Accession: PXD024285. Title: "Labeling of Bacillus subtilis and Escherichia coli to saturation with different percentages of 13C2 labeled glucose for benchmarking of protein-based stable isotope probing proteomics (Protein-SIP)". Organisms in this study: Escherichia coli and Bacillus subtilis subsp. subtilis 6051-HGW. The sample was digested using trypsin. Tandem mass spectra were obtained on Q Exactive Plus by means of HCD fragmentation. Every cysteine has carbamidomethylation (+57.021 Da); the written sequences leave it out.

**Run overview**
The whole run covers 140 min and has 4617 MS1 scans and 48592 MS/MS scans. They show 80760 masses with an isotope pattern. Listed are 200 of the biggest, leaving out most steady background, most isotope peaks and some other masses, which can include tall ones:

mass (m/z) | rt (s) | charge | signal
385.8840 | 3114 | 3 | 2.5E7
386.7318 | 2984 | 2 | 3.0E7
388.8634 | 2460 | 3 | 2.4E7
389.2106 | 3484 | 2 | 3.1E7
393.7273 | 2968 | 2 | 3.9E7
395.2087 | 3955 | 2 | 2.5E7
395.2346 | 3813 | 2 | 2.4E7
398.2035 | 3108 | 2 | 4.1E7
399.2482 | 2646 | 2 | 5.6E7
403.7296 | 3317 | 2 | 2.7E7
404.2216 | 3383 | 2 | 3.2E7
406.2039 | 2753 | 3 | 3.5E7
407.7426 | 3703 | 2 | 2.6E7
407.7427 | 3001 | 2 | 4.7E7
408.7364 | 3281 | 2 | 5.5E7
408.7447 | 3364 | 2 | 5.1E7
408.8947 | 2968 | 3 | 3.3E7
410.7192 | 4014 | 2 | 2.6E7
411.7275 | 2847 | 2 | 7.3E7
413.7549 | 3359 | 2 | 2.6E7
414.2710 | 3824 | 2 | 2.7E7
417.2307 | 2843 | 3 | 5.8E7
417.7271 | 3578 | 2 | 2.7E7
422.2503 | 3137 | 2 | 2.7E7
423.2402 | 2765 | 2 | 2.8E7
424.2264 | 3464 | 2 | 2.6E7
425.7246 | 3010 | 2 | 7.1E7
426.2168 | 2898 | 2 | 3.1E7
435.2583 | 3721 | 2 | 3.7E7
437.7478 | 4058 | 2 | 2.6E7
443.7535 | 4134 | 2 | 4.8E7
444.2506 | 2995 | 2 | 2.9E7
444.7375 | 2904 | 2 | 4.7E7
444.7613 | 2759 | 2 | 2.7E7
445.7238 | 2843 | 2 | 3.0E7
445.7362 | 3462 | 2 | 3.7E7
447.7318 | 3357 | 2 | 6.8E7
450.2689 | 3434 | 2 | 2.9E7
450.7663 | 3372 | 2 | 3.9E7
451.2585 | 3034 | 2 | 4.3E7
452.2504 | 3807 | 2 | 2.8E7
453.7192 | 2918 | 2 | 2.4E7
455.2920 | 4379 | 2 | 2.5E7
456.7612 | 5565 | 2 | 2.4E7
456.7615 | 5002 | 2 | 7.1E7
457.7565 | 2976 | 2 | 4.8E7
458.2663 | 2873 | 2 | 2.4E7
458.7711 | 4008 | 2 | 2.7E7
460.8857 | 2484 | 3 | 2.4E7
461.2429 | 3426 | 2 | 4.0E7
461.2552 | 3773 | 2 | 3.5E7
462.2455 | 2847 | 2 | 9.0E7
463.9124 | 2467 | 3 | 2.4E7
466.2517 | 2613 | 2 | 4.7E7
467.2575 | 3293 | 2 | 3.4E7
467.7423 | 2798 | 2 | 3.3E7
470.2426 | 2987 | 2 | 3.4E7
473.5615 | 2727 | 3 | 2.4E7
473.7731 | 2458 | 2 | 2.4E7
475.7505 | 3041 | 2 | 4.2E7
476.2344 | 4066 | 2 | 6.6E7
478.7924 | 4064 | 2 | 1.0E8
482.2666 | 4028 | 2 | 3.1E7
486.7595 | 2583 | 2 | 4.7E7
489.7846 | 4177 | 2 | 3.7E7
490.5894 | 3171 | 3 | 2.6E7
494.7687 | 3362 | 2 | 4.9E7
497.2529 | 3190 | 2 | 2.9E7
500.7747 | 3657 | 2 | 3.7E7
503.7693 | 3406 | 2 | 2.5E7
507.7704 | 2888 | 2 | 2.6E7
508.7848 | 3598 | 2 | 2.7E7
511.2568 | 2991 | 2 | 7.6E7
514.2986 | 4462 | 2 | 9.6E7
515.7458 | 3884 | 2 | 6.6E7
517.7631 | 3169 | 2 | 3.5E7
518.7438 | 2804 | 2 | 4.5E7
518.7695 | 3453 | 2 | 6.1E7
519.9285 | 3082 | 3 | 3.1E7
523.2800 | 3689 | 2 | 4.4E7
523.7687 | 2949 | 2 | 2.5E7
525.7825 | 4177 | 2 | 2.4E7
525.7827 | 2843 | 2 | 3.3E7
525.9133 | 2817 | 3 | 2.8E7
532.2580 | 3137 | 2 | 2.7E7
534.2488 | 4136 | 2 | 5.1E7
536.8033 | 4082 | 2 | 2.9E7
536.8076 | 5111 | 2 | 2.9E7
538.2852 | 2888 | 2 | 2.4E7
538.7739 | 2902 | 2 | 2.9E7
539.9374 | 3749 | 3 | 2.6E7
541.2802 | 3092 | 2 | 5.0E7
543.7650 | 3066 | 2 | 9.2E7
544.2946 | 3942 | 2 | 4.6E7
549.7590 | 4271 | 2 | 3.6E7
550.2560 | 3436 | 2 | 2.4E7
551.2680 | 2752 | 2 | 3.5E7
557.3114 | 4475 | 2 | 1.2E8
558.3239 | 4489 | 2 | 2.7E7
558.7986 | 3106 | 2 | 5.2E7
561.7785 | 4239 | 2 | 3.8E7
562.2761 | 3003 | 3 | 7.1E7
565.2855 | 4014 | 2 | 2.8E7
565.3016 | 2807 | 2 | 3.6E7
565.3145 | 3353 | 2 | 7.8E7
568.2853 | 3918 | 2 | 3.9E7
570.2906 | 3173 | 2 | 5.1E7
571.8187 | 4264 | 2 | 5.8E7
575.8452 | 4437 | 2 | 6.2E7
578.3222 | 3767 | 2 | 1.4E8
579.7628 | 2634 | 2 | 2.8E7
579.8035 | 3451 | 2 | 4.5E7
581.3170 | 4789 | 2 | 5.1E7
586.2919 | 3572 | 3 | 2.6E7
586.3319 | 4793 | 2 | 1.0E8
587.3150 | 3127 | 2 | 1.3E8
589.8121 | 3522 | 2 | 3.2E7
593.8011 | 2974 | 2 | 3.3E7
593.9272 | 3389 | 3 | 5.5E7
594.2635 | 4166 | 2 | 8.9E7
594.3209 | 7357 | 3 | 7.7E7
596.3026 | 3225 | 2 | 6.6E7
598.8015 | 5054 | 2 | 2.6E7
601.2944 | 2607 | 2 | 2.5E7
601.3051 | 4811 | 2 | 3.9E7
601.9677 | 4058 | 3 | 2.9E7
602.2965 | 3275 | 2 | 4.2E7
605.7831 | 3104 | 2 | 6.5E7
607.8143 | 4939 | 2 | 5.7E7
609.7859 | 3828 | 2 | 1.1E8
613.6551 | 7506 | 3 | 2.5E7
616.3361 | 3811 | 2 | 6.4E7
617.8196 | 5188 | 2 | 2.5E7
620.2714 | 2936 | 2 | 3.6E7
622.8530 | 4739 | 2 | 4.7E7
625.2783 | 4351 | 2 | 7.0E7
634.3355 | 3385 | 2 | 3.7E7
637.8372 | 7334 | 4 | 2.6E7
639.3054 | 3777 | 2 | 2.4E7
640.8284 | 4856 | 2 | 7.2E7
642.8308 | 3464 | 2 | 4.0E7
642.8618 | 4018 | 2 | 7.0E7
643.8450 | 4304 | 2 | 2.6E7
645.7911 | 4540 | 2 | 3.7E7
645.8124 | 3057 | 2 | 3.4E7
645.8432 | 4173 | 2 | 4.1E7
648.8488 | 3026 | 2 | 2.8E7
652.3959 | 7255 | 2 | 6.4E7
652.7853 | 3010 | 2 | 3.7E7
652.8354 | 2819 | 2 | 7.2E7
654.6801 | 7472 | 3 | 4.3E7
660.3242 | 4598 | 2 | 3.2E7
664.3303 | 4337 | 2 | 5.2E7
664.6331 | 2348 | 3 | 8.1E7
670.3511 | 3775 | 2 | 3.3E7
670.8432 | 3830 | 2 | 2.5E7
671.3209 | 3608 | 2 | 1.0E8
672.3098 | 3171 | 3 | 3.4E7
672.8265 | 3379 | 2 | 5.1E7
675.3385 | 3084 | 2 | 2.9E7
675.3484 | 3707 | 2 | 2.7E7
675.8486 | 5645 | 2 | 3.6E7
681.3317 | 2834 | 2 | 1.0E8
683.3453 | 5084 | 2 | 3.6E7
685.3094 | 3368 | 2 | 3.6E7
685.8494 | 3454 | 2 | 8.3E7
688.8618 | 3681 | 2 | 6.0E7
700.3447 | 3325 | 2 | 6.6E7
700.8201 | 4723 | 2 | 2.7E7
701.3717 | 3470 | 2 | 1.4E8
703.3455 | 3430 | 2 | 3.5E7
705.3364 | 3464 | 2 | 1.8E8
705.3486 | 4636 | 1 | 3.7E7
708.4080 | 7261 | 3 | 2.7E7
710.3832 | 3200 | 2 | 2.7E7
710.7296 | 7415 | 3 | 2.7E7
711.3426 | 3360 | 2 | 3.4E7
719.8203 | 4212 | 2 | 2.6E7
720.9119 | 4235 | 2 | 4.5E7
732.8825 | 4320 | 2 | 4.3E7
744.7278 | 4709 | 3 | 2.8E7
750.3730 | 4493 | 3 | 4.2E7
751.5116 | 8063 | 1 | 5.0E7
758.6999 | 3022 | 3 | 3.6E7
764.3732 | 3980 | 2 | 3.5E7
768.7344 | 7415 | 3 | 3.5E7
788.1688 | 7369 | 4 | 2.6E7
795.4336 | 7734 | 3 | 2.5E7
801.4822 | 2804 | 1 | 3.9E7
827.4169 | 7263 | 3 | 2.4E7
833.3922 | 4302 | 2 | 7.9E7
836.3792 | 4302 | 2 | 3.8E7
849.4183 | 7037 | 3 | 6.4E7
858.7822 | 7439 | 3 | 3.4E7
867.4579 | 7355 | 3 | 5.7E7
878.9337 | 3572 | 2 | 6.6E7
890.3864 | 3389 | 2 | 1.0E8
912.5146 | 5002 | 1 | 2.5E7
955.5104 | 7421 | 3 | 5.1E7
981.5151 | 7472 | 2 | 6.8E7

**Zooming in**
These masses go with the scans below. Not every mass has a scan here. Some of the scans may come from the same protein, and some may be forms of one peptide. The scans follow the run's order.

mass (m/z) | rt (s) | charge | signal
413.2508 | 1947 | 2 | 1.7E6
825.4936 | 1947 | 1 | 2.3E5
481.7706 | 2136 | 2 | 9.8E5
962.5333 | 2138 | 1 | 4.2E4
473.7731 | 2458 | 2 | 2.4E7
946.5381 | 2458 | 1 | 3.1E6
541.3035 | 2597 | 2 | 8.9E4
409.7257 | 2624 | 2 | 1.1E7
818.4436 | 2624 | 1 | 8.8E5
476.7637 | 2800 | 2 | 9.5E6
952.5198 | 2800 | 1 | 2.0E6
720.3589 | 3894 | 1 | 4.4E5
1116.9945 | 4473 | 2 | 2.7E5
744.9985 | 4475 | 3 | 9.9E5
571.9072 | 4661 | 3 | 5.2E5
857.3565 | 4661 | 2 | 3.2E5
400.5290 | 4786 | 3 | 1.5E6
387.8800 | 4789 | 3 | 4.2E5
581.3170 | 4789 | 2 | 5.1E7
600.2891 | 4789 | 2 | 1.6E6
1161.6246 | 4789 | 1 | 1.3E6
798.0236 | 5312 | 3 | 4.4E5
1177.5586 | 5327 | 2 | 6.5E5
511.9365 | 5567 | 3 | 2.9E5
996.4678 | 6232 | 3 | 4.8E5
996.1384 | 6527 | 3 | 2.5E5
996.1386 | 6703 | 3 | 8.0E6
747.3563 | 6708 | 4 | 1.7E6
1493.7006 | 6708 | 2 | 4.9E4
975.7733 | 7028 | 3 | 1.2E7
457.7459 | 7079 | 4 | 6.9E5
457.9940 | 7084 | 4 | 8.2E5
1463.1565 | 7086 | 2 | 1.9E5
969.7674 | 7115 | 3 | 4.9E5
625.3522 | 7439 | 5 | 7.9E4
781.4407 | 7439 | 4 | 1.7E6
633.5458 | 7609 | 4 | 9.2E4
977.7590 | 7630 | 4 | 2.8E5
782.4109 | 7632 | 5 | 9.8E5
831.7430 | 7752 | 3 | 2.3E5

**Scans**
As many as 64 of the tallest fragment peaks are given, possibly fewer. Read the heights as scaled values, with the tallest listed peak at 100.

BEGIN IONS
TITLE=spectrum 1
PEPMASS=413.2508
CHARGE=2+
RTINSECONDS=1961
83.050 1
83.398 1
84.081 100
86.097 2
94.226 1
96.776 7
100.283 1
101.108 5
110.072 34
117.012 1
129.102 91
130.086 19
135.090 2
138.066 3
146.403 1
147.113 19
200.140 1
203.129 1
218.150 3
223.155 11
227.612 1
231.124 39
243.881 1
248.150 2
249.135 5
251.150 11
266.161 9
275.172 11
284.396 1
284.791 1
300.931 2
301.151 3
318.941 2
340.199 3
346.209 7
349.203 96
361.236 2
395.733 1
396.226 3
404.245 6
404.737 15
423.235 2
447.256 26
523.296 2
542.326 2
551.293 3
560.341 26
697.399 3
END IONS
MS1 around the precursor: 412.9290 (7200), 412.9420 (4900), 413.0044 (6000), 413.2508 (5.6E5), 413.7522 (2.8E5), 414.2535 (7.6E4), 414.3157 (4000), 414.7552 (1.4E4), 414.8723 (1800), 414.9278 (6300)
Matched peaks:
84.081,imm. K-NH3
349.203,y7(2+)
129.102,y1-H2O
110.072,imm. H
447.256,y5
560.341,y6
130.086,y1-NH3
147.113,y1
404.737,parent-NH3(2+)
251.150,internal HI
275.172,y3
223.155,internal HI-CO
266.161,b2
346.209,y4
404.245,parent-H2O(2+)
101.108,a1
249.135,b2-NH3
340.199,b7(2+)
301.151,internal TAGA
218.150,y2
697.399,y7
86.097,imm. L/I
361.236,b3-H2O
423.235,internal HITA
248.150,b2-H2O
542.326,y6-H2O
200.140,y2-H2O
Putative IDs: {"KHITAGAK": "secure, 99%"}
Source protein: Glyceraldehyde-3-phosphate dehydrogenase A (gapA, P0A9B4)

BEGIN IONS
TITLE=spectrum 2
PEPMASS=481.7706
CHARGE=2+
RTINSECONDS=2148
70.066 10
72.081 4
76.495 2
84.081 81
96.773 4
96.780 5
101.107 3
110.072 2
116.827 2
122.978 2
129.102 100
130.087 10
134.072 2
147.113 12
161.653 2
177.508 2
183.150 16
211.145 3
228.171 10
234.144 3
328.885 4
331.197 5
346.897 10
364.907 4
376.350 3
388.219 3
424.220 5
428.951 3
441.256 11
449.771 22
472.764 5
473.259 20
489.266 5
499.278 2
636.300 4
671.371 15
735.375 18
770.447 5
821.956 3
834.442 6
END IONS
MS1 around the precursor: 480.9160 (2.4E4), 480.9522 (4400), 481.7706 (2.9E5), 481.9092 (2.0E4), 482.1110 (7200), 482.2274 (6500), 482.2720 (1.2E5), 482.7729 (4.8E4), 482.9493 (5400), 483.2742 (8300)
Matched peaks:
129.102,y1-H2O
84.081,imm. K-NH3
449.771,parent-CH4SO(2+)
473.259,parent-NH3(2+)
735.375,y7
671.371,y7-CH4SO
147.113,y1
70.066,imm. P
130.087,y1-NH3
228.171,b2
834.442,y8
331.197,y3
489.266,y5
472.764,parent-H2O(2+)
636.300,y6
72.081,imm. V
388.219,y4
211.145,b2-NH3
234.144,y2
101.107,a1
Putative IDs: {"KVVM(ox)TGPSK": "secure, 99%"}
Source protein: Glyceraldehyde-3-phosphate dehydrogenase A (gapA, P0A9B4)

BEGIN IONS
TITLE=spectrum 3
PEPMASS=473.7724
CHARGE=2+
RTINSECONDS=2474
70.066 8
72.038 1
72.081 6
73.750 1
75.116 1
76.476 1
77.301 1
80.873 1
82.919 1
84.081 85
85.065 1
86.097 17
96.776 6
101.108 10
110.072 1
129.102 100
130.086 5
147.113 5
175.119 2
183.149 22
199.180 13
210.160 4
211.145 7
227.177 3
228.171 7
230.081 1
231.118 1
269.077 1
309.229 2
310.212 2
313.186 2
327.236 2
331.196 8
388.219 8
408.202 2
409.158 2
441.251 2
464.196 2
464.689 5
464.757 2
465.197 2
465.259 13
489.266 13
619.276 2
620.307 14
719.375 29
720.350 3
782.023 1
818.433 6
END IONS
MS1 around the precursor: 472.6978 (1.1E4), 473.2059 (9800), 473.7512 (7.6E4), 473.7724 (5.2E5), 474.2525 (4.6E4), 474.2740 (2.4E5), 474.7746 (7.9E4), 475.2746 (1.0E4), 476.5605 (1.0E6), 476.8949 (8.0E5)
Relative to scan 2, the neutral mass is about 16.00 Da lighter. The peaks in common include scan 2's b2, y1, y3, y4 and y5. Shifted by that mass: that scan's y6 to 620.307, y7 to 719.375.
Matched peaks:
129.102,y1-H2O
84.081,imm. K-NH3
719.375,y7
620.307,y6
465.259,parent-NH3(2+)
489.266,y5
101.108,a1
331.196,y3
388.219,y4
70.066,imm. P
211.145,b2-NH3
228.171,b2
72.081,imm. V
130.086,y1-NH3
147.113,y1
210.160,b2-H2O
313.186,y3-H2O
441.251,b4-NH3
327.236,b3
310.212,b3-NH3
309.229,b3-H2O
Putative IDs: {"KVVMTGPSK": "secure, 99%"}
Source protein: Glyceraldehyde-3-phosphate dehydrogenase A (gapA, P0A9B4)

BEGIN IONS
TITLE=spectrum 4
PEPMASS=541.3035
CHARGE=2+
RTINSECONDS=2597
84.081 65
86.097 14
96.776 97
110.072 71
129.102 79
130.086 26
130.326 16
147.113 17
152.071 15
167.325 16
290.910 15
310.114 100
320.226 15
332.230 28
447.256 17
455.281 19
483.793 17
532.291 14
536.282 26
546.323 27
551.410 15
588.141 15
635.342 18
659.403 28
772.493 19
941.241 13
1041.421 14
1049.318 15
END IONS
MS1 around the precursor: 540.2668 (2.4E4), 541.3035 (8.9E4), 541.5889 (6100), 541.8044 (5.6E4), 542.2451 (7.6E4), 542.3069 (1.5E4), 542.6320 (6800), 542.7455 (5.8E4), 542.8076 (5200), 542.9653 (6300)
Matched peaks:
310.114,b3
129.102,y1-H2O
110.072,imm. H
84.081,imm. K-NH3
332.230,y3
659.403,y6
546.323,y5
130.086,y1-NH3
536.282,b5
772.493,y7
455.281,y8(2+)
635.342,b6
147.113,y1
447.256,y4
483.793,y9(2+)
532.291,parent-H2O(2+)
86.097,imm. L/I
Putative IDs: {"DGHLIVN(deam)GKK": "secure, 99%"}
Source protein: Glyceraldehyde-3-phosphate dehydrogenase A (gapA, P0A9B4)

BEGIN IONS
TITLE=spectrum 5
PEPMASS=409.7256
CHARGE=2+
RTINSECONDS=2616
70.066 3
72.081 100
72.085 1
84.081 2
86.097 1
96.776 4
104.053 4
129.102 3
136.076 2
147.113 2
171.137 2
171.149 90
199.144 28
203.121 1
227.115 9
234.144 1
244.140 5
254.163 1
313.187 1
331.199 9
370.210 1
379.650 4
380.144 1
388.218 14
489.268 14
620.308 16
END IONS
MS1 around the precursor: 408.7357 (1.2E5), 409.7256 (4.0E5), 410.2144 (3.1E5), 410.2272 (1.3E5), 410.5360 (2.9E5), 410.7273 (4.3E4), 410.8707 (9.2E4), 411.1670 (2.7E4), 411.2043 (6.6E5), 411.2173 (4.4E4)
Against scan 3, this peptide measures about 128.09 Da lighter. Shared peaks include scan 3's y1, y3, y4, y5 and y6. Moved by the same mass: scan 3's b3 to 199.144 (b2 here).
Matched peaks:
72.081,imm. V
171.149,a2
199.144,b2
620.308,y6
388.218,y4
489.268,y5
331.199,y3
104.053,imm. M
129.102,y1-H2O
70.066,imm. P
147.113,y1
84.081,imm. K-NH3
313.187,y3-H2O
234.144,y2
370.210,y4-H2O
Putative IDs: {"VVMTGPSK": "secure, 99%"}
Source protein: Glyceraldehyde-3-phosphate dehydrogenase A (gapA, P0A9B4)

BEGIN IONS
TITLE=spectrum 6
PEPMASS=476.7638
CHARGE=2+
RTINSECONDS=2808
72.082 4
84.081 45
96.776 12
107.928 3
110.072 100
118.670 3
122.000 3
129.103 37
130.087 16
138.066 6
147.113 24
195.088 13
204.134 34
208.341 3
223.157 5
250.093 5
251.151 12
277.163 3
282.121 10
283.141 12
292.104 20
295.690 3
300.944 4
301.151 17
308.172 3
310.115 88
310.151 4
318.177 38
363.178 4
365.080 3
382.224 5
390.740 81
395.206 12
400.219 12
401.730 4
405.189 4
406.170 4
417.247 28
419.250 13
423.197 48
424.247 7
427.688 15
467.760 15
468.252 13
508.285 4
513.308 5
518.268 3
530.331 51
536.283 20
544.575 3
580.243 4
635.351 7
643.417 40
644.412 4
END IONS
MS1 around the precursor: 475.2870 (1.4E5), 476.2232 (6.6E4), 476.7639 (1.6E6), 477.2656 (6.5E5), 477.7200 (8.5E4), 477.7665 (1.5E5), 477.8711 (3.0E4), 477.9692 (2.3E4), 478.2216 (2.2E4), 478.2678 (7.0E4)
Compared with scan 4, this peptide measures about 129.08 Da lighter. The peaks in common include that scan's b3, b5, b6 and y1. Shifted by that mass, divided by the ion's charge: that scan's y4 to 318.177 (y3 here), y5 to 417.247 (y4 here), y6 to 530.331 (y5 here), y7 to 643.417 (y6 here), y8(2+) to 390.740 (y7(2+) here).
Matched peaks:
110.072,imm. H
310.115,b3
390.740,y7(2+)
530.331,y5
423.197,b4
84.081,imm. K-NH3
643.417,y6
318.177,y3
129.103,y1-H2O
204.134,y2
417.247,y4
147.113,y1
536.283,b5
292.104,b3-H2O
301.151,y3-NH3
130.087,y1-NH3
467.760,parent-H2O(2+)
419.250,y8(2+)
468.252,parent-NH3(2+)
195.088,internal GH
400.219,y4-NH3
251.151,internal HL
395.206,a4
282.121,a3
635.351,b6
513.308,y5-NH3
223.157,internal HL-CO
382.224,y7-NH3(2+)
72.082,imm. V
405.189,b4-H2O
508.285,a5
308.172,internal GHL
518.268,b5-H2O
Putative IDs: {"DGHLIVNGK": "secure, 99%"}
Source protein: Glyceraldehyde-3-phosphate dehydrogenase A (gapA, P0A9B4)

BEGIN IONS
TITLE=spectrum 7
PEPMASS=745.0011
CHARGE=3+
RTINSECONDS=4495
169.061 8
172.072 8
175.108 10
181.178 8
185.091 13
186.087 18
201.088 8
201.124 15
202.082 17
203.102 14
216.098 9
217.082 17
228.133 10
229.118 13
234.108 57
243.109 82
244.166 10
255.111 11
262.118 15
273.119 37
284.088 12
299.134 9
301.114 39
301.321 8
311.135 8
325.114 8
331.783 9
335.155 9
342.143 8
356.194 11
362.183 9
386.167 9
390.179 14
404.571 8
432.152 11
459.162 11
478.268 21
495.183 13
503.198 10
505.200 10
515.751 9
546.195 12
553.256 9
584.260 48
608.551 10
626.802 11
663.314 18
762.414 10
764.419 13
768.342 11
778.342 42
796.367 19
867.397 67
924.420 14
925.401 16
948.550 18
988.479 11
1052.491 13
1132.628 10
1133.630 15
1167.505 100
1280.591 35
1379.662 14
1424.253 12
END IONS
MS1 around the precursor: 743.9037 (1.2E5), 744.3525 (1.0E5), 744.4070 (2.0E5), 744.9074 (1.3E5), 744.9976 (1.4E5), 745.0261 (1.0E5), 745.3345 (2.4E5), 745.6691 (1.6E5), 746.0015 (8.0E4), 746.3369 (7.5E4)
Matched peaks:
1167.505,b11
243.109,b3
867.397,b8
234.108,y2
584.260,b11(2+)
778.342,b7-H2O
301.114,internal GQD
273.119,internal SNA
1280.591,b12
796.367,b7
186.087,internal AN
202.082,internal SN
217.082,y2-NH3
262.118,internal NF
201.124,internal DI-CO
203.102,internal TT
390.179,b4
924.420,b9
1379.662,b13
495.183,y4
1052.491,b10
229.118,internal DI
185.091,internal TT-H2O
255.111,internal SNA-H2O
505.200,b5
175.108,internal TT-CO
362.183,a4
216.098,y2-H2O
335.155,y3
Putative IDs: {"GANFDKYAGQDIVSNASCTTN": "secure, 99%"}
Source protein: Glyceraldehyde-3-phosphate dehydrogenase A (gapA, P0A9B4)

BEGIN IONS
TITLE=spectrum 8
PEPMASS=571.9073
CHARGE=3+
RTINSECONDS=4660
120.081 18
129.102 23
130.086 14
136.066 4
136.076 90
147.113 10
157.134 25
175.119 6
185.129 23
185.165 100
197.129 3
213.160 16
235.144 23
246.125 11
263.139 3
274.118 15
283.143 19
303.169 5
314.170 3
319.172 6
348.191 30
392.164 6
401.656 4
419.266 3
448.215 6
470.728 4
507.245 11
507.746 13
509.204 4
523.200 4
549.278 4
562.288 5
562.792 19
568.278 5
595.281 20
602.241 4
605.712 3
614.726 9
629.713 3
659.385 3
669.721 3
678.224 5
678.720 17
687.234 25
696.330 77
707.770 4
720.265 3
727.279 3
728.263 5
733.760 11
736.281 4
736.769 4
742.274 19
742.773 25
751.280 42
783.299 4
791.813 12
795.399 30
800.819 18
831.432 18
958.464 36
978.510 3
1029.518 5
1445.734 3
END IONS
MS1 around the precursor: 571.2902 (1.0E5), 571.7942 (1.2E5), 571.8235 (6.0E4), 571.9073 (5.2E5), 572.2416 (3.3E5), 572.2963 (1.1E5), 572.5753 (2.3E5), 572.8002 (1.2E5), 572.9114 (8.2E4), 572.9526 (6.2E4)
Matched peaks:
185.165,a2
136.076,imm. Y
751.280,y12(2+)
348.191,y3
742.773,y12-NH3(2+)
129.102,y1-H2O
742.274,y12-H2O(2+)
800.819,y13(2+)
213.160,b2
274.118,internal SW
130.086,y1-NH3
791.813,y13-H2O(2+)
246.125,internal SW-CO
147.113,y1
614.726,y10(2+)
568.278,y5
707.770,y11(2+)
605.712,y10-H2O(2+)
Putative IDs: {"LVSWYDNETGYSNK + a calcium ion in place of two protons (+37.947 Da) (site open)": "probable, 90%"}
Source protein: Glyceraldehyde-3-phosphate dehydrogenase A (gapA, P0A9B4)

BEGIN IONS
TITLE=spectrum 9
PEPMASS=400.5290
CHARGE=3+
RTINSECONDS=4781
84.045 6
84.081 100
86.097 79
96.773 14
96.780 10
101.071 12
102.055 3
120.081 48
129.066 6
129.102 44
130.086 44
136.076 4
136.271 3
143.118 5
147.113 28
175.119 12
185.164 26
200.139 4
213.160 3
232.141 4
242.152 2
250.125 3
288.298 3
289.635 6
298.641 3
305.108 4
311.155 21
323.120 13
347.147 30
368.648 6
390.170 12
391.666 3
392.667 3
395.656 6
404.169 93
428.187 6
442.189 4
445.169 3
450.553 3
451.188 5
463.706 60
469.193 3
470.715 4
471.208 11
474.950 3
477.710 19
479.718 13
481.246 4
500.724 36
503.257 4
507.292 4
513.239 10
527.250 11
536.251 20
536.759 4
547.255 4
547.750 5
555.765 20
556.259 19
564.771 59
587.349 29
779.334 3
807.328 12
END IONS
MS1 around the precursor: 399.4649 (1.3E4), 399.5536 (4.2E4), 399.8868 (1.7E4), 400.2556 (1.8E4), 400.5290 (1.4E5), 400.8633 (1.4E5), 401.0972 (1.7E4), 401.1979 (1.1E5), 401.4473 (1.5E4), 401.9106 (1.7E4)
Matched peaks:
84.081,imm. K-NH3
86.097,imm. L/I
564.771,y10(2+)
120.081,imm. F
130.086,y1-NH3
129.102,y1-H2O
147.113,y1
555.765,y10-H2O(2+)
556.259,y10-NH3(2+)
479.718,y8(2+)
807.328,b8
101.071,a2
471.208,y8-NH3(2+)
527.250,y9-H2O(2+)
129.066,b2
507.292,y4
470.715,y8-H2O(2+)
779.334,a8
242.152,b3
Putative IDs: {"AGIALNDNFVK, carrying a calcium ion in place of two protons (+37.947 Da) at an undetermined site": "probable, 90%"}
Source protein: Glyceraldehyde-3-phosphate dehydrogenase A (gapA, P0A9B4)

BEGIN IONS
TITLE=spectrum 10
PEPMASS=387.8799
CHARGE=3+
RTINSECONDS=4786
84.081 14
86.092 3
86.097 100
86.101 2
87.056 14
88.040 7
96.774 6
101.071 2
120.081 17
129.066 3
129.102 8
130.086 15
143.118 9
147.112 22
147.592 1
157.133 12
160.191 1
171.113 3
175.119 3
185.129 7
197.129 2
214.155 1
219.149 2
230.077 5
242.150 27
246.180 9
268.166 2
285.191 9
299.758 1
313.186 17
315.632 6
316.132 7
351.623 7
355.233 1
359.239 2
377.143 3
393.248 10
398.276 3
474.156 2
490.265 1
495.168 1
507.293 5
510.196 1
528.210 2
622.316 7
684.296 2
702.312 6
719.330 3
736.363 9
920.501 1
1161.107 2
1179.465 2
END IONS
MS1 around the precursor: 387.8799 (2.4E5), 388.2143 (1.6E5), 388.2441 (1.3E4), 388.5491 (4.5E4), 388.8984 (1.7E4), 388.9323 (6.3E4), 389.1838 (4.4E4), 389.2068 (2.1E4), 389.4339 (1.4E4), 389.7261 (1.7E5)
Compared with scan 9, this peptide measures about 37.95 Da lighter. The peaks in common include that scan's b2, b3, y1 and y4.
Matched peaks:
86.097,imm. L/I
242.150,b3
147.112,y1
313.186,b4
120.081,imm. F
130.086,y1-NH3
87.056,imm. N
84.081,imm. K-NH3
157.133,internal IA-CO
393.248,y3
246.180,y2
736.363,y6
285.191,a4
143.118,internal GI-CO
129.102,y1-H2O
622.316,y5
88.040,imm. D
185.129,internal IA
507.293,y4
230.077,internal ND
129.066,b2
719.330,y6-NH3
377.143,internal DNF
171.113,internal GI
197.129,y3(2+)
101.071,a2
214.155,a3
490.265,y4-NH3
355.233,internal GIAL
Putative IDs: {"AGIALNDNFVK": "secure, 99%"}
Source protein: Glyceraldehyde-3-phosphate dehydrogenase A (gapA, P0A9B4)

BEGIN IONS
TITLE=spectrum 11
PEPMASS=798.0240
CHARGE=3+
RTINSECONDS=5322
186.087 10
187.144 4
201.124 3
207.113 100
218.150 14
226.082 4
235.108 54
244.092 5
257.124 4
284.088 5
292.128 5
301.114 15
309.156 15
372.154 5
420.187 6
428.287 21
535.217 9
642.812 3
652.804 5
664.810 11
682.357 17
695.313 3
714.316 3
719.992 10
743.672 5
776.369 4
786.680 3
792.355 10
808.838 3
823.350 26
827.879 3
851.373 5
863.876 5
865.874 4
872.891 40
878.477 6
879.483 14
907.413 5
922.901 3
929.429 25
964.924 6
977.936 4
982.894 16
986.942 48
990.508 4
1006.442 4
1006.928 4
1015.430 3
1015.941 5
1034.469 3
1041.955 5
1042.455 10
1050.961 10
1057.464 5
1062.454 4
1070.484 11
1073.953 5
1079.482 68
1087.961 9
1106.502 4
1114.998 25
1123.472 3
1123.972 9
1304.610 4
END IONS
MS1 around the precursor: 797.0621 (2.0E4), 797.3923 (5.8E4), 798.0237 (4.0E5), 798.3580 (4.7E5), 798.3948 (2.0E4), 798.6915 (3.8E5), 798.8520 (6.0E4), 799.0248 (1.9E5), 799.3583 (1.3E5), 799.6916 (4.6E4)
Matched peaks: no ion series assigned
Putative IDs: none found

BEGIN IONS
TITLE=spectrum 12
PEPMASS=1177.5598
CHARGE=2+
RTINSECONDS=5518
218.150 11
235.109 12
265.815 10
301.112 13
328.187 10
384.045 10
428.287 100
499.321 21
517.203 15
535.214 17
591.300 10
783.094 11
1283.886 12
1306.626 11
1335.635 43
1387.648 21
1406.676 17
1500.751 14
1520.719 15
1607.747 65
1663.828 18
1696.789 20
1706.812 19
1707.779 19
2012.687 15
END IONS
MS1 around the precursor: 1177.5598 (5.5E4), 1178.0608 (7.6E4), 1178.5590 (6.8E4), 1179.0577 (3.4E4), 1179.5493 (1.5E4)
Matched peaks:
428.287,y4
1607.747,y15
1335.635,y12
499.321,y5
1706.812,y16
535.214,b5
1406.676,y13
1520.719,y14
517.203,b5-H2O
301.112,internal GQD
235.109,b2
218.150,y2
328.187,internal DIV
Putative IDs: {"YAGQDIVSNASCTTNCLAPLAK": "probable, 90%"}
Source protein: Glyceraldehyde-3-phosphate dehydrogenase A (gapA, P0A9B4)

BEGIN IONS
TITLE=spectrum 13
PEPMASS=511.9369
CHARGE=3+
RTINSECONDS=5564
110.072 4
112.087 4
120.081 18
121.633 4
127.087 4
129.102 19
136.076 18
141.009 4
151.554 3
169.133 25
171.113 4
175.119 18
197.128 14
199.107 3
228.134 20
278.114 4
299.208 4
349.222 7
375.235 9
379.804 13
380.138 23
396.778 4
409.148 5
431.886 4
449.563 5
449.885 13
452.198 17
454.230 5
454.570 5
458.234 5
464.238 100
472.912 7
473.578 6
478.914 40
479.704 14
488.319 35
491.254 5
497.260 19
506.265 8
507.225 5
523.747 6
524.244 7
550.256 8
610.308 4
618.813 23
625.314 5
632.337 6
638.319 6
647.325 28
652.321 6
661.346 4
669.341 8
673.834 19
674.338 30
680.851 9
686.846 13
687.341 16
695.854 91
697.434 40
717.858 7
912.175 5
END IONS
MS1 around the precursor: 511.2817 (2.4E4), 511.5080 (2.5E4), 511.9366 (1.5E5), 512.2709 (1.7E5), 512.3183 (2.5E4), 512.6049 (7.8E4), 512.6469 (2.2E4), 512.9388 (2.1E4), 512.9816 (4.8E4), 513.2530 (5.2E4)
Matched peaks:
478.914,y13(3+)
488.319,y4
169.133,a2
618.813,y11(2+)
175.119,y1
197.128,b2
375.235,y3
669.341,y12(2+)
506.265,parent-NH3(3+)
610.308,y11-NH3(2+)
112.087,imm. R-NH3
Putative IDs: {"VPTPNVSVVDLTVR, carrying a calcium ion in place of two protons (+37.947 Da) at an undetermined site": "uncertain, 40%"}
Source protein: Glyceraldehyde-3-phosphate dehydrogenase A (gapA, P0A9B4), if the peptide is right

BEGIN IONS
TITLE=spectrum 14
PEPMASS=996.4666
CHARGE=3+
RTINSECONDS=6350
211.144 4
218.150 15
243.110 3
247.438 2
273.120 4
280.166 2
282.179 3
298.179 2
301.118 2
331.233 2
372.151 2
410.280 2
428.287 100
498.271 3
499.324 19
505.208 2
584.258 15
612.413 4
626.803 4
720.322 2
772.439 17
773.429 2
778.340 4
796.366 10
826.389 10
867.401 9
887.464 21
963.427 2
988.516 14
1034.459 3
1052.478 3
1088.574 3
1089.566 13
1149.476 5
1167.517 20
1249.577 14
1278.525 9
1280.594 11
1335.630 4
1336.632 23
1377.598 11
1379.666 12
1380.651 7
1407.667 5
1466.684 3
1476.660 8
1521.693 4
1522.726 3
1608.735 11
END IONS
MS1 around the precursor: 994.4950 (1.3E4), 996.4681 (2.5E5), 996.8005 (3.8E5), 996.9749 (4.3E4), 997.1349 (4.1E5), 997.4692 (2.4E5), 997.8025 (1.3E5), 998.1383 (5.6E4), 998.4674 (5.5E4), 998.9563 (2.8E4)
Against scan 12, this peptide measures about 633.27 Da heavier. Recurring here: scan 12's y2, y4 and y5.
Matched peaks:
428.287,y4
1336.632,y12
887.464,y8
1167.517,b11
499.324,y5
772.439,y7
584.258,b11(2+)
218.150,y2
988.516,y9
1249.577,y11
1089.566,y10
1379.666,b13
1280.594,b12
1608.735,y15
796.366,b7
826.389,b16(2+)
867.401,b8
1149.476,b11-H2O
1407.667,y13
273.120,internal SNA
1521.693,y14
612.413,y6
778.340,b7-H2O
211.144,internal PL
243.110,b3
1466.684,b14
1034.459,b10-H2O
282.179,internal LAP
1052.478,b10
372.151,internal AGQD
505.208,b5
331.233,y3
Putative IDs: {"GANFDKYAGQDIVSNASCTTN(deam)CLAPLAK": "secure, 99%"}
Source protein: Glyceraldehyde-3-phosphate dehydrogenase A (gapA, P0A9B4)

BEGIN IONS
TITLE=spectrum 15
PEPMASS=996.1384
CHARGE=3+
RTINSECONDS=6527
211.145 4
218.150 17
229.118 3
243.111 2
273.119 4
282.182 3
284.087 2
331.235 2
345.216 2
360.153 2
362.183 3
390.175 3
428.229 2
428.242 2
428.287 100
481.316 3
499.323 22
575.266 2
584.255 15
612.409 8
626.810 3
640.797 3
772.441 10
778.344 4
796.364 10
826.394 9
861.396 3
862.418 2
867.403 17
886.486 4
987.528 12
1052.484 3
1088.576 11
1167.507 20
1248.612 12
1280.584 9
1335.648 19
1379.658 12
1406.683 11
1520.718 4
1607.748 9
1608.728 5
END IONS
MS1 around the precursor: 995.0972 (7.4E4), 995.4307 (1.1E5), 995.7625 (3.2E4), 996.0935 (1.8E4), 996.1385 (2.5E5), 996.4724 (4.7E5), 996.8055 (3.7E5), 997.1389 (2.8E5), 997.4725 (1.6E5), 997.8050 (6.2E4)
Relative to scan 14, this peptide measures about 0.98 Da lighter. Recurring here: scan 14's b13, b16(2+), y2, y3, y4, y5, y6 and y7. Shifted by that mass: that scan's y8 to 886.486, y9 to 987.528, y10 to 1088.576, y11 to 1248.612, y12 to 1335.648.
Matched peaks:
428.287,y4
499.323,y5
1167.507,b11
1335.648,y12
218.150,y2
867.403,b8
584.255,b11(2+)
1379.658,b13
987.528,y9
1248.612,y11
1088.576,y10
1406.683,y13
796.364,b7
772.441,y7
1280.584,b12
1607.748,y15
826.394,b16(2+)
612.409,y6
1520.718,y14
778.344,b7-H2O
273.119,internal SNA
886.486,y8
211.145,internal PL
1052.484,b10
390.175,b4
282.182,internal LAP
362.183,a4
229.118,internal DI
861.396,b17-NH3(2+)
640.797,b12(2+)
331.235,y3
360.153,internal SNAS
243.111,b3
Putative IDs: {"GANFDKYAGQDIVSNASCTTNCLAPLAK": "secure, 99%"}
Source protein: Glyceraldehyde-3-phosphate dehydrogenase A (gapA, P0A9B4)

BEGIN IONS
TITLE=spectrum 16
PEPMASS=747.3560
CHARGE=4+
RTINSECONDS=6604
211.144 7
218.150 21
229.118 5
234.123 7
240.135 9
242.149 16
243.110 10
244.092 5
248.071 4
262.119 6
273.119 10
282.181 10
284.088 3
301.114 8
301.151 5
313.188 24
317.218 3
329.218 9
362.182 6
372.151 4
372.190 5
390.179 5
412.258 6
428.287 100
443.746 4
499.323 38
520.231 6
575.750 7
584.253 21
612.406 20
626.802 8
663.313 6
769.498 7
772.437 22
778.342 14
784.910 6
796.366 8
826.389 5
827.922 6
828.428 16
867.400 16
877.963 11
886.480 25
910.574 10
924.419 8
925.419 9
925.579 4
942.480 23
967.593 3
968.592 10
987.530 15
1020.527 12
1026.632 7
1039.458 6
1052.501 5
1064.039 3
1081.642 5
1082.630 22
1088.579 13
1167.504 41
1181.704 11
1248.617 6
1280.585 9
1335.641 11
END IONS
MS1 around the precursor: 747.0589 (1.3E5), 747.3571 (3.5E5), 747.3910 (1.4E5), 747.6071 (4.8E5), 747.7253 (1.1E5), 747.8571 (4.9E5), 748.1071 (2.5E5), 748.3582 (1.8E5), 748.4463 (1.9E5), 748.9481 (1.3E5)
Same neutral mass as scan 15, at another charge. Recurring here: that scan's y5, y6, y7, y8, y9, y10, y11 and y12.
Matched peaks:
428.287,y4
1167.504,b11
499.323,y5
886.480,y8
772.437,y7
218.150,y2
584.253,b11(2+)
612.406,y6
867.400,b8
987.530,y9
778.342,b7-H2O
1088.579,y10
1335.641,y12
282.181,internal LAP
243.110,b3
273.119,internal SNA
1280.585,b12
925.419,b9+i
301.114,internal GQD
796.366,b7
924.419,b9
211.144,internal PL
234.123,internal NF-CO
575.750,b11-NH3(2+)
362.182,a4
1248.617,y11
262.119,internal NF
390.179,b4
372.190,internal VSNA
229.118,internal DI
301.151,internal VSN
826.389,b16(2+)
244.092,internal QD
248.071,internal SC
443.746,y8(2+)
372.151,internal AGQD
Putative IDs: {"GANFDKYAGQDIVSNASCTTNCLAPLAK": "secure, 99%"}
Source protein: Glyceraldehyde-3-phosphate dehydrogenase A (gapA, P0A9B4)
Probable co-eluting peptide: AVAAVNGPIAQALIGK (2+), giving b3 242.149, b4 313.188, y3 317.218, b5 412.258, y9 910.574, y10 967.593, y11 1081.642

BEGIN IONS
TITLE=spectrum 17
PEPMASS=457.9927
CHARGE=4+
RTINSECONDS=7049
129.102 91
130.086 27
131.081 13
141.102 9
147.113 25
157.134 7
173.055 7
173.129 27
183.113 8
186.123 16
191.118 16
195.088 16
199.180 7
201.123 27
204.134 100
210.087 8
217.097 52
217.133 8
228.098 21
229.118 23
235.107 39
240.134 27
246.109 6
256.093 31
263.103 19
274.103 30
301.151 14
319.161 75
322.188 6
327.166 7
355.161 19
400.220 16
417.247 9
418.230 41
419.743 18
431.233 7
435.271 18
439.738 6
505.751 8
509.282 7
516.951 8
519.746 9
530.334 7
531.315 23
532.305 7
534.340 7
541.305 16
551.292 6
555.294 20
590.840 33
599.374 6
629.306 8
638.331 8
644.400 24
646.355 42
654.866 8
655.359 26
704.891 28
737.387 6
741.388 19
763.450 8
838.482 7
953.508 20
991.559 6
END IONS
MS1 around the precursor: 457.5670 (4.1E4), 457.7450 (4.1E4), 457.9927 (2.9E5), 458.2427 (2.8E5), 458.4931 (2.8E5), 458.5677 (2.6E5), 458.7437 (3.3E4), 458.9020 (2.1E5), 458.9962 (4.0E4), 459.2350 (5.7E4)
Matched peaks:
204.134,y2
129.102,y1-H2O
319.161,y3
646.355,y12-H2O(2+)
418.230,y4
235.107,a2
590.840,y11(2+)
256.093,internal DGT-H2O
274.103,internal DGT
704.891,y13(2+)
201.123,internal TV
173.129,internal TV-CO
130.086,y1-NH3
655.359,y12(2+)
147.113,y1
644.400,y6
531.315,y5
229.118,internal VE
953.508,y9
263.103,b2
419.743,y8(2+)
186.123,y2-H2O
541.305,y10(2+)
195.088,internal GH
400.220,y4-H2O
301.151,y3-H2O
183.113,internal TV-H2O
173.055,internal DG
532.305,y10-H2O(2+)
838.482,y8
Putative IDs: {"FDGTVEVKDGHLIVN(deam)GK": "secure, 99%"}
Source protein: Glyceraldehyde-3-phosphate dehydrogenase A (gapA, P0A9B4)

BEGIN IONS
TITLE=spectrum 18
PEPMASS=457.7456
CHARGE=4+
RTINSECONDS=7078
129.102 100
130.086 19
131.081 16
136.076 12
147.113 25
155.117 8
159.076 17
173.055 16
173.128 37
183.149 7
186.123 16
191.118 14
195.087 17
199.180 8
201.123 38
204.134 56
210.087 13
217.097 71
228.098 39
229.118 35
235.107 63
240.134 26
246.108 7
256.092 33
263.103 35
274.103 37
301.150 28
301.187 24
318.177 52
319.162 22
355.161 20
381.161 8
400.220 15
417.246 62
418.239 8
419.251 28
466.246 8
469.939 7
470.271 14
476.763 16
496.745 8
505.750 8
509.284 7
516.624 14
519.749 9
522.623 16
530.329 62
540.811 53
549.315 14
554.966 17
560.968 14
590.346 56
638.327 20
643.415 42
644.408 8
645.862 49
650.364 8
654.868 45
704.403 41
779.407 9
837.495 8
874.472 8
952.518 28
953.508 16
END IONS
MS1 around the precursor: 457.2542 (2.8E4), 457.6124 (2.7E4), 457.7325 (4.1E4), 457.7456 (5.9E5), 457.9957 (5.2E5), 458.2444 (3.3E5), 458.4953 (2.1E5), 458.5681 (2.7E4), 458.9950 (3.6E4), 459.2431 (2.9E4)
Relative to scan 17, this peptide measures about 0.99 Da lighter. Recurring here: scan 17's b2, y1 and y2. Moved by the same mass: that scan's y3 to 318.177, y4 to 417.246, y5 to 530.329, y6 to 643.415, y8 to 837.495.
Matched peaks:
129.102,y1-H2O
235.107,a2
530.329,y5
417.246,y4
590.346,y11(2+)
204.134,y2
540.811,y10(2+)
318.177,y3
645.862,y12-H2O(2+)
654.868,y12(2+)
643.415,y6
704.403,y13(2+)
201.123,internal TV
173.128,internal TV-CO
274.103,internal DGT
229.118,internal VE
263.103,b2
256.092,internal DGT-H2O
419.251,y8(2+)
952.518,y9
301.150,y3-NH3
147.113,y1
130.086,y1-NH3
195.087,internal GH
159.076,internal GT
131.081,internal GT-CO
476.763,y9(2+)
522.623,y15(3+)
173.055,internal DG
186.123,y2-H2O
400.220,y4-NH3
560.968,y16(3+)
837.495,y8
469.939,y13(3+)
Putative IDs: {"FDGTVEVKDGHLIVNGK": "secure, 99%"}
Source protein: Glyceraldehyde-3-phosphate dehydrogenase A (gapA, P0A9B4)

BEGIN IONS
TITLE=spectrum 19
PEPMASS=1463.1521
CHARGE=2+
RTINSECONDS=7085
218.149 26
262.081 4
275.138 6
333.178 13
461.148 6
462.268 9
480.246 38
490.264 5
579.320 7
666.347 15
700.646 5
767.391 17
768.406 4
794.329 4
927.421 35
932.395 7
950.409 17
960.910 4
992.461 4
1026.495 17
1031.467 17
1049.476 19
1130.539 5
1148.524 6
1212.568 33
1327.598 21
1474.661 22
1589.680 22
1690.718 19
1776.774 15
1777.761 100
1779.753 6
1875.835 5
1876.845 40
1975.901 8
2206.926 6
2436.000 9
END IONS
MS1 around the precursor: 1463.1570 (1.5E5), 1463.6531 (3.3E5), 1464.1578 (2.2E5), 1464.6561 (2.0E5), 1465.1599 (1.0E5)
Matched peaks:
1777.761,y16
1876.845,y17
480.246,y4
927.421,y8
1212.568,y11
218.149,y2
1474.661,y13
1589.680,y14
1327.598,y12
1049.476,b10
1690.718,y15
767.391,y7
1031.467,b10-H2O
950.409,b9
1026.495,y9
666.347,y6
333.178,y3
2436.000,y22
1975.901,y18
932.395,b9-H2O
579.320,y5
1148.524,b11
490.264,b5
1130.539,b11-H2O
Putative IDs: {"GVLGYTEDDVVSTDFN(deam)GEVCTSVFDAK": "secure, 99%"}
Source protein: Glyceraldehyde-3-phosphate dehydrogenase A (gapA, P0A9B4)

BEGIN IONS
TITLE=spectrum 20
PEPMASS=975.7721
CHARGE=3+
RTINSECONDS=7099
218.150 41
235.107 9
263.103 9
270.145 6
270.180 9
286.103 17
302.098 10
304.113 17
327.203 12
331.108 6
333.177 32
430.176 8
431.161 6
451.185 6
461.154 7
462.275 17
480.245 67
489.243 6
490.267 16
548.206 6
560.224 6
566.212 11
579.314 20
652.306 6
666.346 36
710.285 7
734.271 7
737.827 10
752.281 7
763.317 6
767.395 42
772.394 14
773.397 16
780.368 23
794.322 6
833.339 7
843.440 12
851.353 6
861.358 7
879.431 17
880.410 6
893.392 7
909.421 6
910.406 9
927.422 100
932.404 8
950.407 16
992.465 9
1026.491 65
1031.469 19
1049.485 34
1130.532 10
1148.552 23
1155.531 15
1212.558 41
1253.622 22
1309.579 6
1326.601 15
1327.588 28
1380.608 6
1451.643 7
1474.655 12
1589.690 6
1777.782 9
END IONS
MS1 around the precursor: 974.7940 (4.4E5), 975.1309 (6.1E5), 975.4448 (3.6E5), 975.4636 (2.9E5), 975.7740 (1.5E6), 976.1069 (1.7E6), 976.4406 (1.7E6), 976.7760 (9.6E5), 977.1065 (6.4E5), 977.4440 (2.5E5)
Same neutral mass as scan 19, in a different charge state and at about the same time. The peaks in common include scan 19's y7, y8, y9, y11, y12, y13, y14 and y16.
Matched peaks:
927.422,y8
480.245,y4
1026.491,y9
767.395,y7
218.150,y2
1212.558,y11
666.346,y6
1049.485,b10
333.177,y3
1327.588,y12
1148.552,b11
579.314,y5
1031.469,b10-H2O
286.103,internal STD-H2O
304.113,internal STD
462.275,a5
490.267,b5
950.407,b9
1155.531,y10
327.203,b4
1474.655,y13
1130.532,b11-H2O
737.827,y13(2+)
302.098,internal N(deam)GE
263.103,internal DF
235.107,internal DF-CO
270.180,b3
1777.782,y16
910.406,y8-NH3
932.404,b9-H2O
461.154,internal TEDD
1451.643,b14
451.185,internal GYTE
909.421,y8-H2O
1309.579,y12-H2O
1589.690,y14
Putative IDs: {"GVLGYTEDDVVSTDFN(deam)GEVCTSVFDAK": "probable, 95%"}
Source protein: Glyceraldehyde-3-phosphate dehydrogenase A (gapA, P0A9B4)

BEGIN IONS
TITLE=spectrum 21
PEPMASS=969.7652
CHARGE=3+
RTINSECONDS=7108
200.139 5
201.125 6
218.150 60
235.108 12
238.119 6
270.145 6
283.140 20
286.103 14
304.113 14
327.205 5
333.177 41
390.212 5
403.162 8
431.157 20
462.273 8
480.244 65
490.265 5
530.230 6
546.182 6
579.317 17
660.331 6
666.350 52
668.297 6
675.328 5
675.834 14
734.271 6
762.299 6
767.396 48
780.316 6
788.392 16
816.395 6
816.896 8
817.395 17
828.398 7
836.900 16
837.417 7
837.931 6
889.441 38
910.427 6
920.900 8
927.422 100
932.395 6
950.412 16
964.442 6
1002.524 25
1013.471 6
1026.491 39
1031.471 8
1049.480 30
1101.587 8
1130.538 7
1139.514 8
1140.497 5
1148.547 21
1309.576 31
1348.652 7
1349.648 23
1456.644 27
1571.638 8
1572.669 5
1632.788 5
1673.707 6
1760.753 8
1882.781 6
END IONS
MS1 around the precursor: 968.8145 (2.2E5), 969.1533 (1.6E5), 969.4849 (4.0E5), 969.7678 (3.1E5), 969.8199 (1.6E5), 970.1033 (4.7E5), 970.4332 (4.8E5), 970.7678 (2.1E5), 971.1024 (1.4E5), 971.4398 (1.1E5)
Relative to scan 19, this peptide measures about 18.02 Da lighter. Shared peaks include that scan's y2, y3, y4, y5, y6, y7, y8 and y9. Moved by the same mass: that scan's y12 to 1309.576, y13 to 1456.644.
Matched peaks:
927.422,y8
480.244,y4
218.150,y2
666.350,y6
767.396,y7
333.177,y3
1026.491,y9
1309.576,y12
1049.480,b10
1456.644,y13
1148.547,b11
431.157,internal FN(-nh3)GE
579.317,y5
950.412,b9
286.103,internal STD-H2O
304.113,internal STD
1031.471,b10-H2O
462.273,a5
920.900,y17-H2O(2+)
1130.538,b11-H2O
932.395,b9-H2O
201.125,y2-NH3
200.139,y2-H2O
490.265,b5
327.205,b4
Putative IDs: {"GVLGYTEDDVVSTDFN(-nh3)GEVCTSVFDAK": "favoured, 70%"}
Source protein: Glyceraldehyde-3-phosphate dehydrogenase A (gapA, P0A9B4), if the peptide is right

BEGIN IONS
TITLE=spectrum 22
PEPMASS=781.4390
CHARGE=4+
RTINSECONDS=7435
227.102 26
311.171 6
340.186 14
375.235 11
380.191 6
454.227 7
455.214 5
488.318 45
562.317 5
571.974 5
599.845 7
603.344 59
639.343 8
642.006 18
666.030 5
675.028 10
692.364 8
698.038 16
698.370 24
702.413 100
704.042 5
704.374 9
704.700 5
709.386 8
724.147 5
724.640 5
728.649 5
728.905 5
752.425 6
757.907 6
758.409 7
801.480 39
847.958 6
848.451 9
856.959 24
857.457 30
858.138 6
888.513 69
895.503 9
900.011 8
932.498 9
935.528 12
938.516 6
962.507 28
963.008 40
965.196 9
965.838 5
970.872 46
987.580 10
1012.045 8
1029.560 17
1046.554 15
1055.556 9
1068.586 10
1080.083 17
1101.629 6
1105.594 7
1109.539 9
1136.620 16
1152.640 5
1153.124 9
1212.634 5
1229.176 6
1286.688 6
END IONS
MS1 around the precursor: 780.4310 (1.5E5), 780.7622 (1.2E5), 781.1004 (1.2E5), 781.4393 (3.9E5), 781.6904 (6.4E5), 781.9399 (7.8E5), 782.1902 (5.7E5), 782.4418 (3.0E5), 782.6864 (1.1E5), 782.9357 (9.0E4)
Matched peaks:
702.413,y6
888.513,y8
603.344,y5
970.872,y27(3+)
488.318,y4
801.480,y7
227.102,internal PE
1080.083,y20(2+)
1029.560,y19(2+)
1136.620,y21(2+)
340.186,internal LPE
935.528,y17(2+)
375.235,y3
1068.586,b20(2+)
987.580,y9
1153.124,b22-NH3(2+)
895.503,y25(3+)
639.343,internal PELNGK
900.011,y16(2+)
599.845,y11(2+)
454.227,internal PELN
311.171,internal PNV
1229.176,y23(2+)
1101.629,y10
938.516,y26(3+)
Putative IDs: {"VLPELNGKLTGMAFRVPTPNVSVVDLTVR": "secure, 99%"}
Source protein: Glyceraldehyde-3-phosphate dehydrogenase A (gapA, P0A9B4)

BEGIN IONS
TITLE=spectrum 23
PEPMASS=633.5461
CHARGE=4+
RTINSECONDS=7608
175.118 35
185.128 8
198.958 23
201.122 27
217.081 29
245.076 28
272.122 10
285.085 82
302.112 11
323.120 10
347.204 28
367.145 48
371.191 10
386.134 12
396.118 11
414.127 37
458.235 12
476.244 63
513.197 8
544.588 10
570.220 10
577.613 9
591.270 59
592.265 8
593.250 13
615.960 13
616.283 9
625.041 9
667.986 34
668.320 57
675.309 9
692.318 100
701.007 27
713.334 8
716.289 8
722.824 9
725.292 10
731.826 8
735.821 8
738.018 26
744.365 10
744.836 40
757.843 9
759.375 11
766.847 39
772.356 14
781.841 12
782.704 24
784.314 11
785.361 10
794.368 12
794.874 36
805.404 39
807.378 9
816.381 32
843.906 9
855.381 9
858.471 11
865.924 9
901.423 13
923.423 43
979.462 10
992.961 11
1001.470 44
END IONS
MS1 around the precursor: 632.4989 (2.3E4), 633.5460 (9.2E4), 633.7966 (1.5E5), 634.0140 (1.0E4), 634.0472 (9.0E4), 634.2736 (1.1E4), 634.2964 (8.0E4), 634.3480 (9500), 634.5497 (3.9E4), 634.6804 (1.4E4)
Matched peaks:
692.318,y6
476.244,y4
591.270,y5
1001.470,y19(2+)
923.423,y17(2+)
766.847,y14(2+)
805.404,y7
175.118,y1
816.381,y15(2+)
347.204,y3
458.235,y4-H2O
302.112,b2
992.961,y19-NH3(2+)
371.191,internal VGVD
272.122,internal GVD
757.843,y14-H2O(2+)
722.824,y13-NH3(2+)
807.378,y15-H2O(2+)
865.924,y16(2+)
Putative IDs: {"WDEVGVDVVAEATGLFLTDETAR with a calcium ion in place of two protons (+37.947 Da); the site is not settled": "probable, 90%"}
Source protein: Glyceraldehyde-3-phosphate dehydrogenase A (gapA, P0A9B4)

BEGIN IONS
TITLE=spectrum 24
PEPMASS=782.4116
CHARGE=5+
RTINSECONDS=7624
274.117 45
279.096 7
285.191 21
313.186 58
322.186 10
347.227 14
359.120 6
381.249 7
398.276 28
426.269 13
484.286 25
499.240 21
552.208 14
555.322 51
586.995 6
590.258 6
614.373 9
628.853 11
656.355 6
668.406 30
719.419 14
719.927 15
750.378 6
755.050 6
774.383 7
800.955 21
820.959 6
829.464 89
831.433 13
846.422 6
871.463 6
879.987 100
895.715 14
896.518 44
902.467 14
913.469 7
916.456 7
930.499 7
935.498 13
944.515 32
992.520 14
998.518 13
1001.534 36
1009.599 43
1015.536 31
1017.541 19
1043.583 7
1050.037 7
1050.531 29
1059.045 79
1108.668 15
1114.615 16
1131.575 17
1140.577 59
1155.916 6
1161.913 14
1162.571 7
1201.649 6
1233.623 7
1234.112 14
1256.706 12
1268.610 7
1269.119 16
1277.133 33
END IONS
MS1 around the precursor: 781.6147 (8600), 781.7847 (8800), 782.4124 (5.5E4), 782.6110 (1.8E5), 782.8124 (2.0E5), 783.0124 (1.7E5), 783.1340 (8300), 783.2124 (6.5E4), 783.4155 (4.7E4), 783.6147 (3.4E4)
Matched peaks:
879.987,y16(2+)
829.464,y15(2+)
1059.045,y19(2+)
1140.577,y20(2+)
313.186,b4
555.322,y5
274.117,internal SW
896.518,y8
1009.599,y9
1001.534,y18(2+)
1277.133,y22(2+)
944.515,y17(2+)
668.406,y6
1050.531,y19-NH3(2+)
398.276,a5
484.286,y4
800.955,y14(2+)
285.191,a4
1131.575,y20-H2O(2+)
1269.119,y22-NH3(2+)+i
719.927,y13(2+)+i
1108.668,y10
552.208,internal SWYD
992.520,y18-H2O(2+)
719.419,y13(2+)
347.227,y3
426.269,b5
935.498,y17-H2O(2+)
1256.706,b12
628.853,b12(2+)
322.186,internal IAH
916.456,b9
1268.610,y22-NH3(2+)
279.096,internal YD
1050.037,y19-H2O(2+)
1233.623,y21(2+)
586.995,y16(3+)
820.959,y15-NH3(2+)
871.463,y16-NH3(2+)
359.120,internal DNE
Putative IDs: {"AGIALNDNFVKLVSWYDNETGYSNKVLDLIAHISK": "secure, 99%"}
Source protein: Glyceraldehyde-3-phosphate dehydrogenase A (gapA, P0A9B4)

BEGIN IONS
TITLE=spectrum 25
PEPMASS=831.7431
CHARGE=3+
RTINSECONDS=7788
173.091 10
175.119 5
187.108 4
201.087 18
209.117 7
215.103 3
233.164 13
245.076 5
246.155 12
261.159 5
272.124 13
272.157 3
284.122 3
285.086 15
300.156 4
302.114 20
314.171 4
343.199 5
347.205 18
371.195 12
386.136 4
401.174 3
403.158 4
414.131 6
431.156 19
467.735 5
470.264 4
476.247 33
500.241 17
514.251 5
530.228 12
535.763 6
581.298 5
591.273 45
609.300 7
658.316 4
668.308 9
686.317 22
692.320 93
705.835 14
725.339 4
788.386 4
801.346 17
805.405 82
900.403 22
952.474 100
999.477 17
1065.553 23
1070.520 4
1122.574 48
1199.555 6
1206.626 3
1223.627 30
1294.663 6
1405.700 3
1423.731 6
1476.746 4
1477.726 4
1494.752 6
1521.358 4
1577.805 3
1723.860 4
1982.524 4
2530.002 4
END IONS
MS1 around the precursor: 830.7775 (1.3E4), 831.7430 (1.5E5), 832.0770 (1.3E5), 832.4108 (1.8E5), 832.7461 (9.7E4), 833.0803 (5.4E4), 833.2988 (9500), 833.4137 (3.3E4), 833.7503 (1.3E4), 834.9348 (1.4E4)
Compared with scan 23, this peptide measures about 37.95 Da lighter. Shared peaks include that scan's b2, y1, y3, y4, y5, y6 and y7.
Matched peaks:
952.474,y8
692.320,y6
805.405,y7
1122.574,y10
591.273,y5
476.247,y4
1223.627,y11
1065.553,y9
900.403,b8
686.317,b6
302.114,b2
431.156,b3
347.205,y3
201.087,internal AE
999.477,b9
801.346,b7
272.124,internal GVD
233.164,internal LF-CO
371.195,internal VGVD
246.155,y2
530.228,b4
173.091,internal AT
668.308,b6-H2O
1494.752,y14
1199.555,b11
1294.663,y12
467.735,y8-H2O(2+)
261.159,internal LF
343.199,internal ATGL
175.119,y1
245.076,internal DE
300.156,internal VAE
1070.520,b10
403.158,a3
1476.746,y14-H2O
788.386,y7-NH3
187.108,internal VD-CO
658.316,a6
314.171,internal VDV
1477.726,y14-NH3
1405.700,y13-H2O
215.103,internal VD
Putative IDs: {"WDEVGVDVVAEATGLFLTDETAR": "secure, 99%"}
Source protein: Glyceraldehyde-3-phosphate dehydrogenase A (gapA, P0A9B4)

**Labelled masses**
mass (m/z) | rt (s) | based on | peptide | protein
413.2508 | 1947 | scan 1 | KHITAGAK | gapA
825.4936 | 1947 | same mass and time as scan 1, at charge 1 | KHITAGAK | gapA
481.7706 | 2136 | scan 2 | KVVM(ox)TGPSK | gapA
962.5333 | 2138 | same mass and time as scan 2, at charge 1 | KVVM(ox)TGPSK | gapA
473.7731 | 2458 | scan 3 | KVVMTGPSK | gapA
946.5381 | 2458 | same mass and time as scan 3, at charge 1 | KVVMTGPSK | gapA
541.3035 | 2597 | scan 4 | DGHLIVN(deam)GKK | gapA
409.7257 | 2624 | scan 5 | VVMTGPSK | gapA
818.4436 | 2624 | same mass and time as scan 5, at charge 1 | VVMTGPSK | gapA
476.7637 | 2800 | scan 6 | DGHLIVNGK | gapA
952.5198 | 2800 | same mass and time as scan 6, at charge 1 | DGHLIVNGK | gapA
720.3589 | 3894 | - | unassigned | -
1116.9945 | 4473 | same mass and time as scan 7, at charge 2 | GANFDKYAGQDIVSNASCTTN | gapA
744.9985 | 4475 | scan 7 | GANFDKYAGQDIVSNASCTTN | gapA
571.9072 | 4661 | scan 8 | LVSWYDNETGYSNK with a calcium ion in place of two protons (+37.947 Da); the site is not settled | gapA
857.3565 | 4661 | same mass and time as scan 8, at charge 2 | LVSWYDNETGYSNK with a calcium ion in place of two protons (+37.947 Da); the site is not settled | gapA
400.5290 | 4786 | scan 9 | AGIALNDNFVK plus a calcium ion in place of two protons (+37.947 Da), site not determined | gapA
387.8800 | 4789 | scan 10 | AGIALNDNFVK | gapA
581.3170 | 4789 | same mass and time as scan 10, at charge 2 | AGIALNDNFVK | gapA
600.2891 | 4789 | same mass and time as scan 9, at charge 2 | AGIALNDNFVK with a calcium ion in place of two protons (+37.947 Da); the site is not settled | gapA
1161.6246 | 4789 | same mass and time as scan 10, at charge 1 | AGIALNDNFVK | gapA
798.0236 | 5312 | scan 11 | unassigned | -
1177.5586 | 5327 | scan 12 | YAGQDIVSNASCTTNCLAPLAK | gapA
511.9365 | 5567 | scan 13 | VPTPNVSVVDLTVR and a calcium ion in place of two protons (+37.947 Da), position not fixed by the fragments (only a guess) | gapA, if the peptide is right
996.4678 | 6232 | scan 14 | GANFDKYAGQDIVSNASCTTN(deam)CLAPLAK | gapA
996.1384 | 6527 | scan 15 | GANFDKYAGQDIVSNASCTTNCLAPLAK | gapA
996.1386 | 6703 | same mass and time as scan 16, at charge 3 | GANFDKYAGQDIVSNASCTTNCLAPLAK | gapA
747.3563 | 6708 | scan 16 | GANFDKYAGQDIVSNASCTTNCLAPLAK | gapA
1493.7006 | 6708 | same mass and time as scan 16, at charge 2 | GANFDKYAGQDIVSNASCTTNCLAPLAK | gapA
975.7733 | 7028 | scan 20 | GVLGYTEDDVVSTDFN(deam)GEVCTSVFDAK | gapA
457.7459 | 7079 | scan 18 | FDGTVEVKDGHLIVNGK | gapA
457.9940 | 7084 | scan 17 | FDGTVEVKDGHLIVN(deam)GK | gapA
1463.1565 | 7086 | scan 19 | GVLGYTEDDVVSTDFN(deam)GEVCTSVFDAK | gapA
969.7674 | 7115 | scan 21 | GVLGYTEDDVVSTDFN(-nh3)GEVCTSVFDAK (uncertain) | gapA, if the peptide is right
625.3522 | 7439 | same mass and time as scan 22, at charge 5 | VLPELNGKLTGMAFRVPTPNVSVVDLTVR | gapA
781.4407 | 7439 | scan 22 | VLPELNGKLTGMAFRVPTPNVSVVDLTVR | gapA
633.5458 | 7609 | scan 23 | WDEVGVDVVAEATGLFLTDETAR and a calcium ion in place of two protons (+37.947 Da), position not fixed by the fragments | gapA
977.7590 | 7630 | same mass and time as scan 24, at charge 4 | AGIALNDNFVKLVSWYDNETGYSNKVLDLIAHISK | gapA
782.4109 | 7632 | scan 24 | AGIALNDNFVKLVSWYDNETGYSNKVLDLIAHISK | gapA
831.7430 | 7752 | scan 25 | WDEVGVDVVAEATGLFLTDETAR | gapA

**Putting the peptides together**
- Scans 1, 2, 3, 4, 5, 6, 7, 8, 9, 10, 12, 14, 15, 16, 17, 18, 19, 20, 22, 23, 24 and 25: 15 peptides of Glyceraldehyde-3-phosphate dehydrogenase A (gapA, P0A9B4). These scans cover residues 54-71, 85-124, 133-160, 218-246 and 270-331 of its 331 residues. Scans 13 and 21 may belong here too.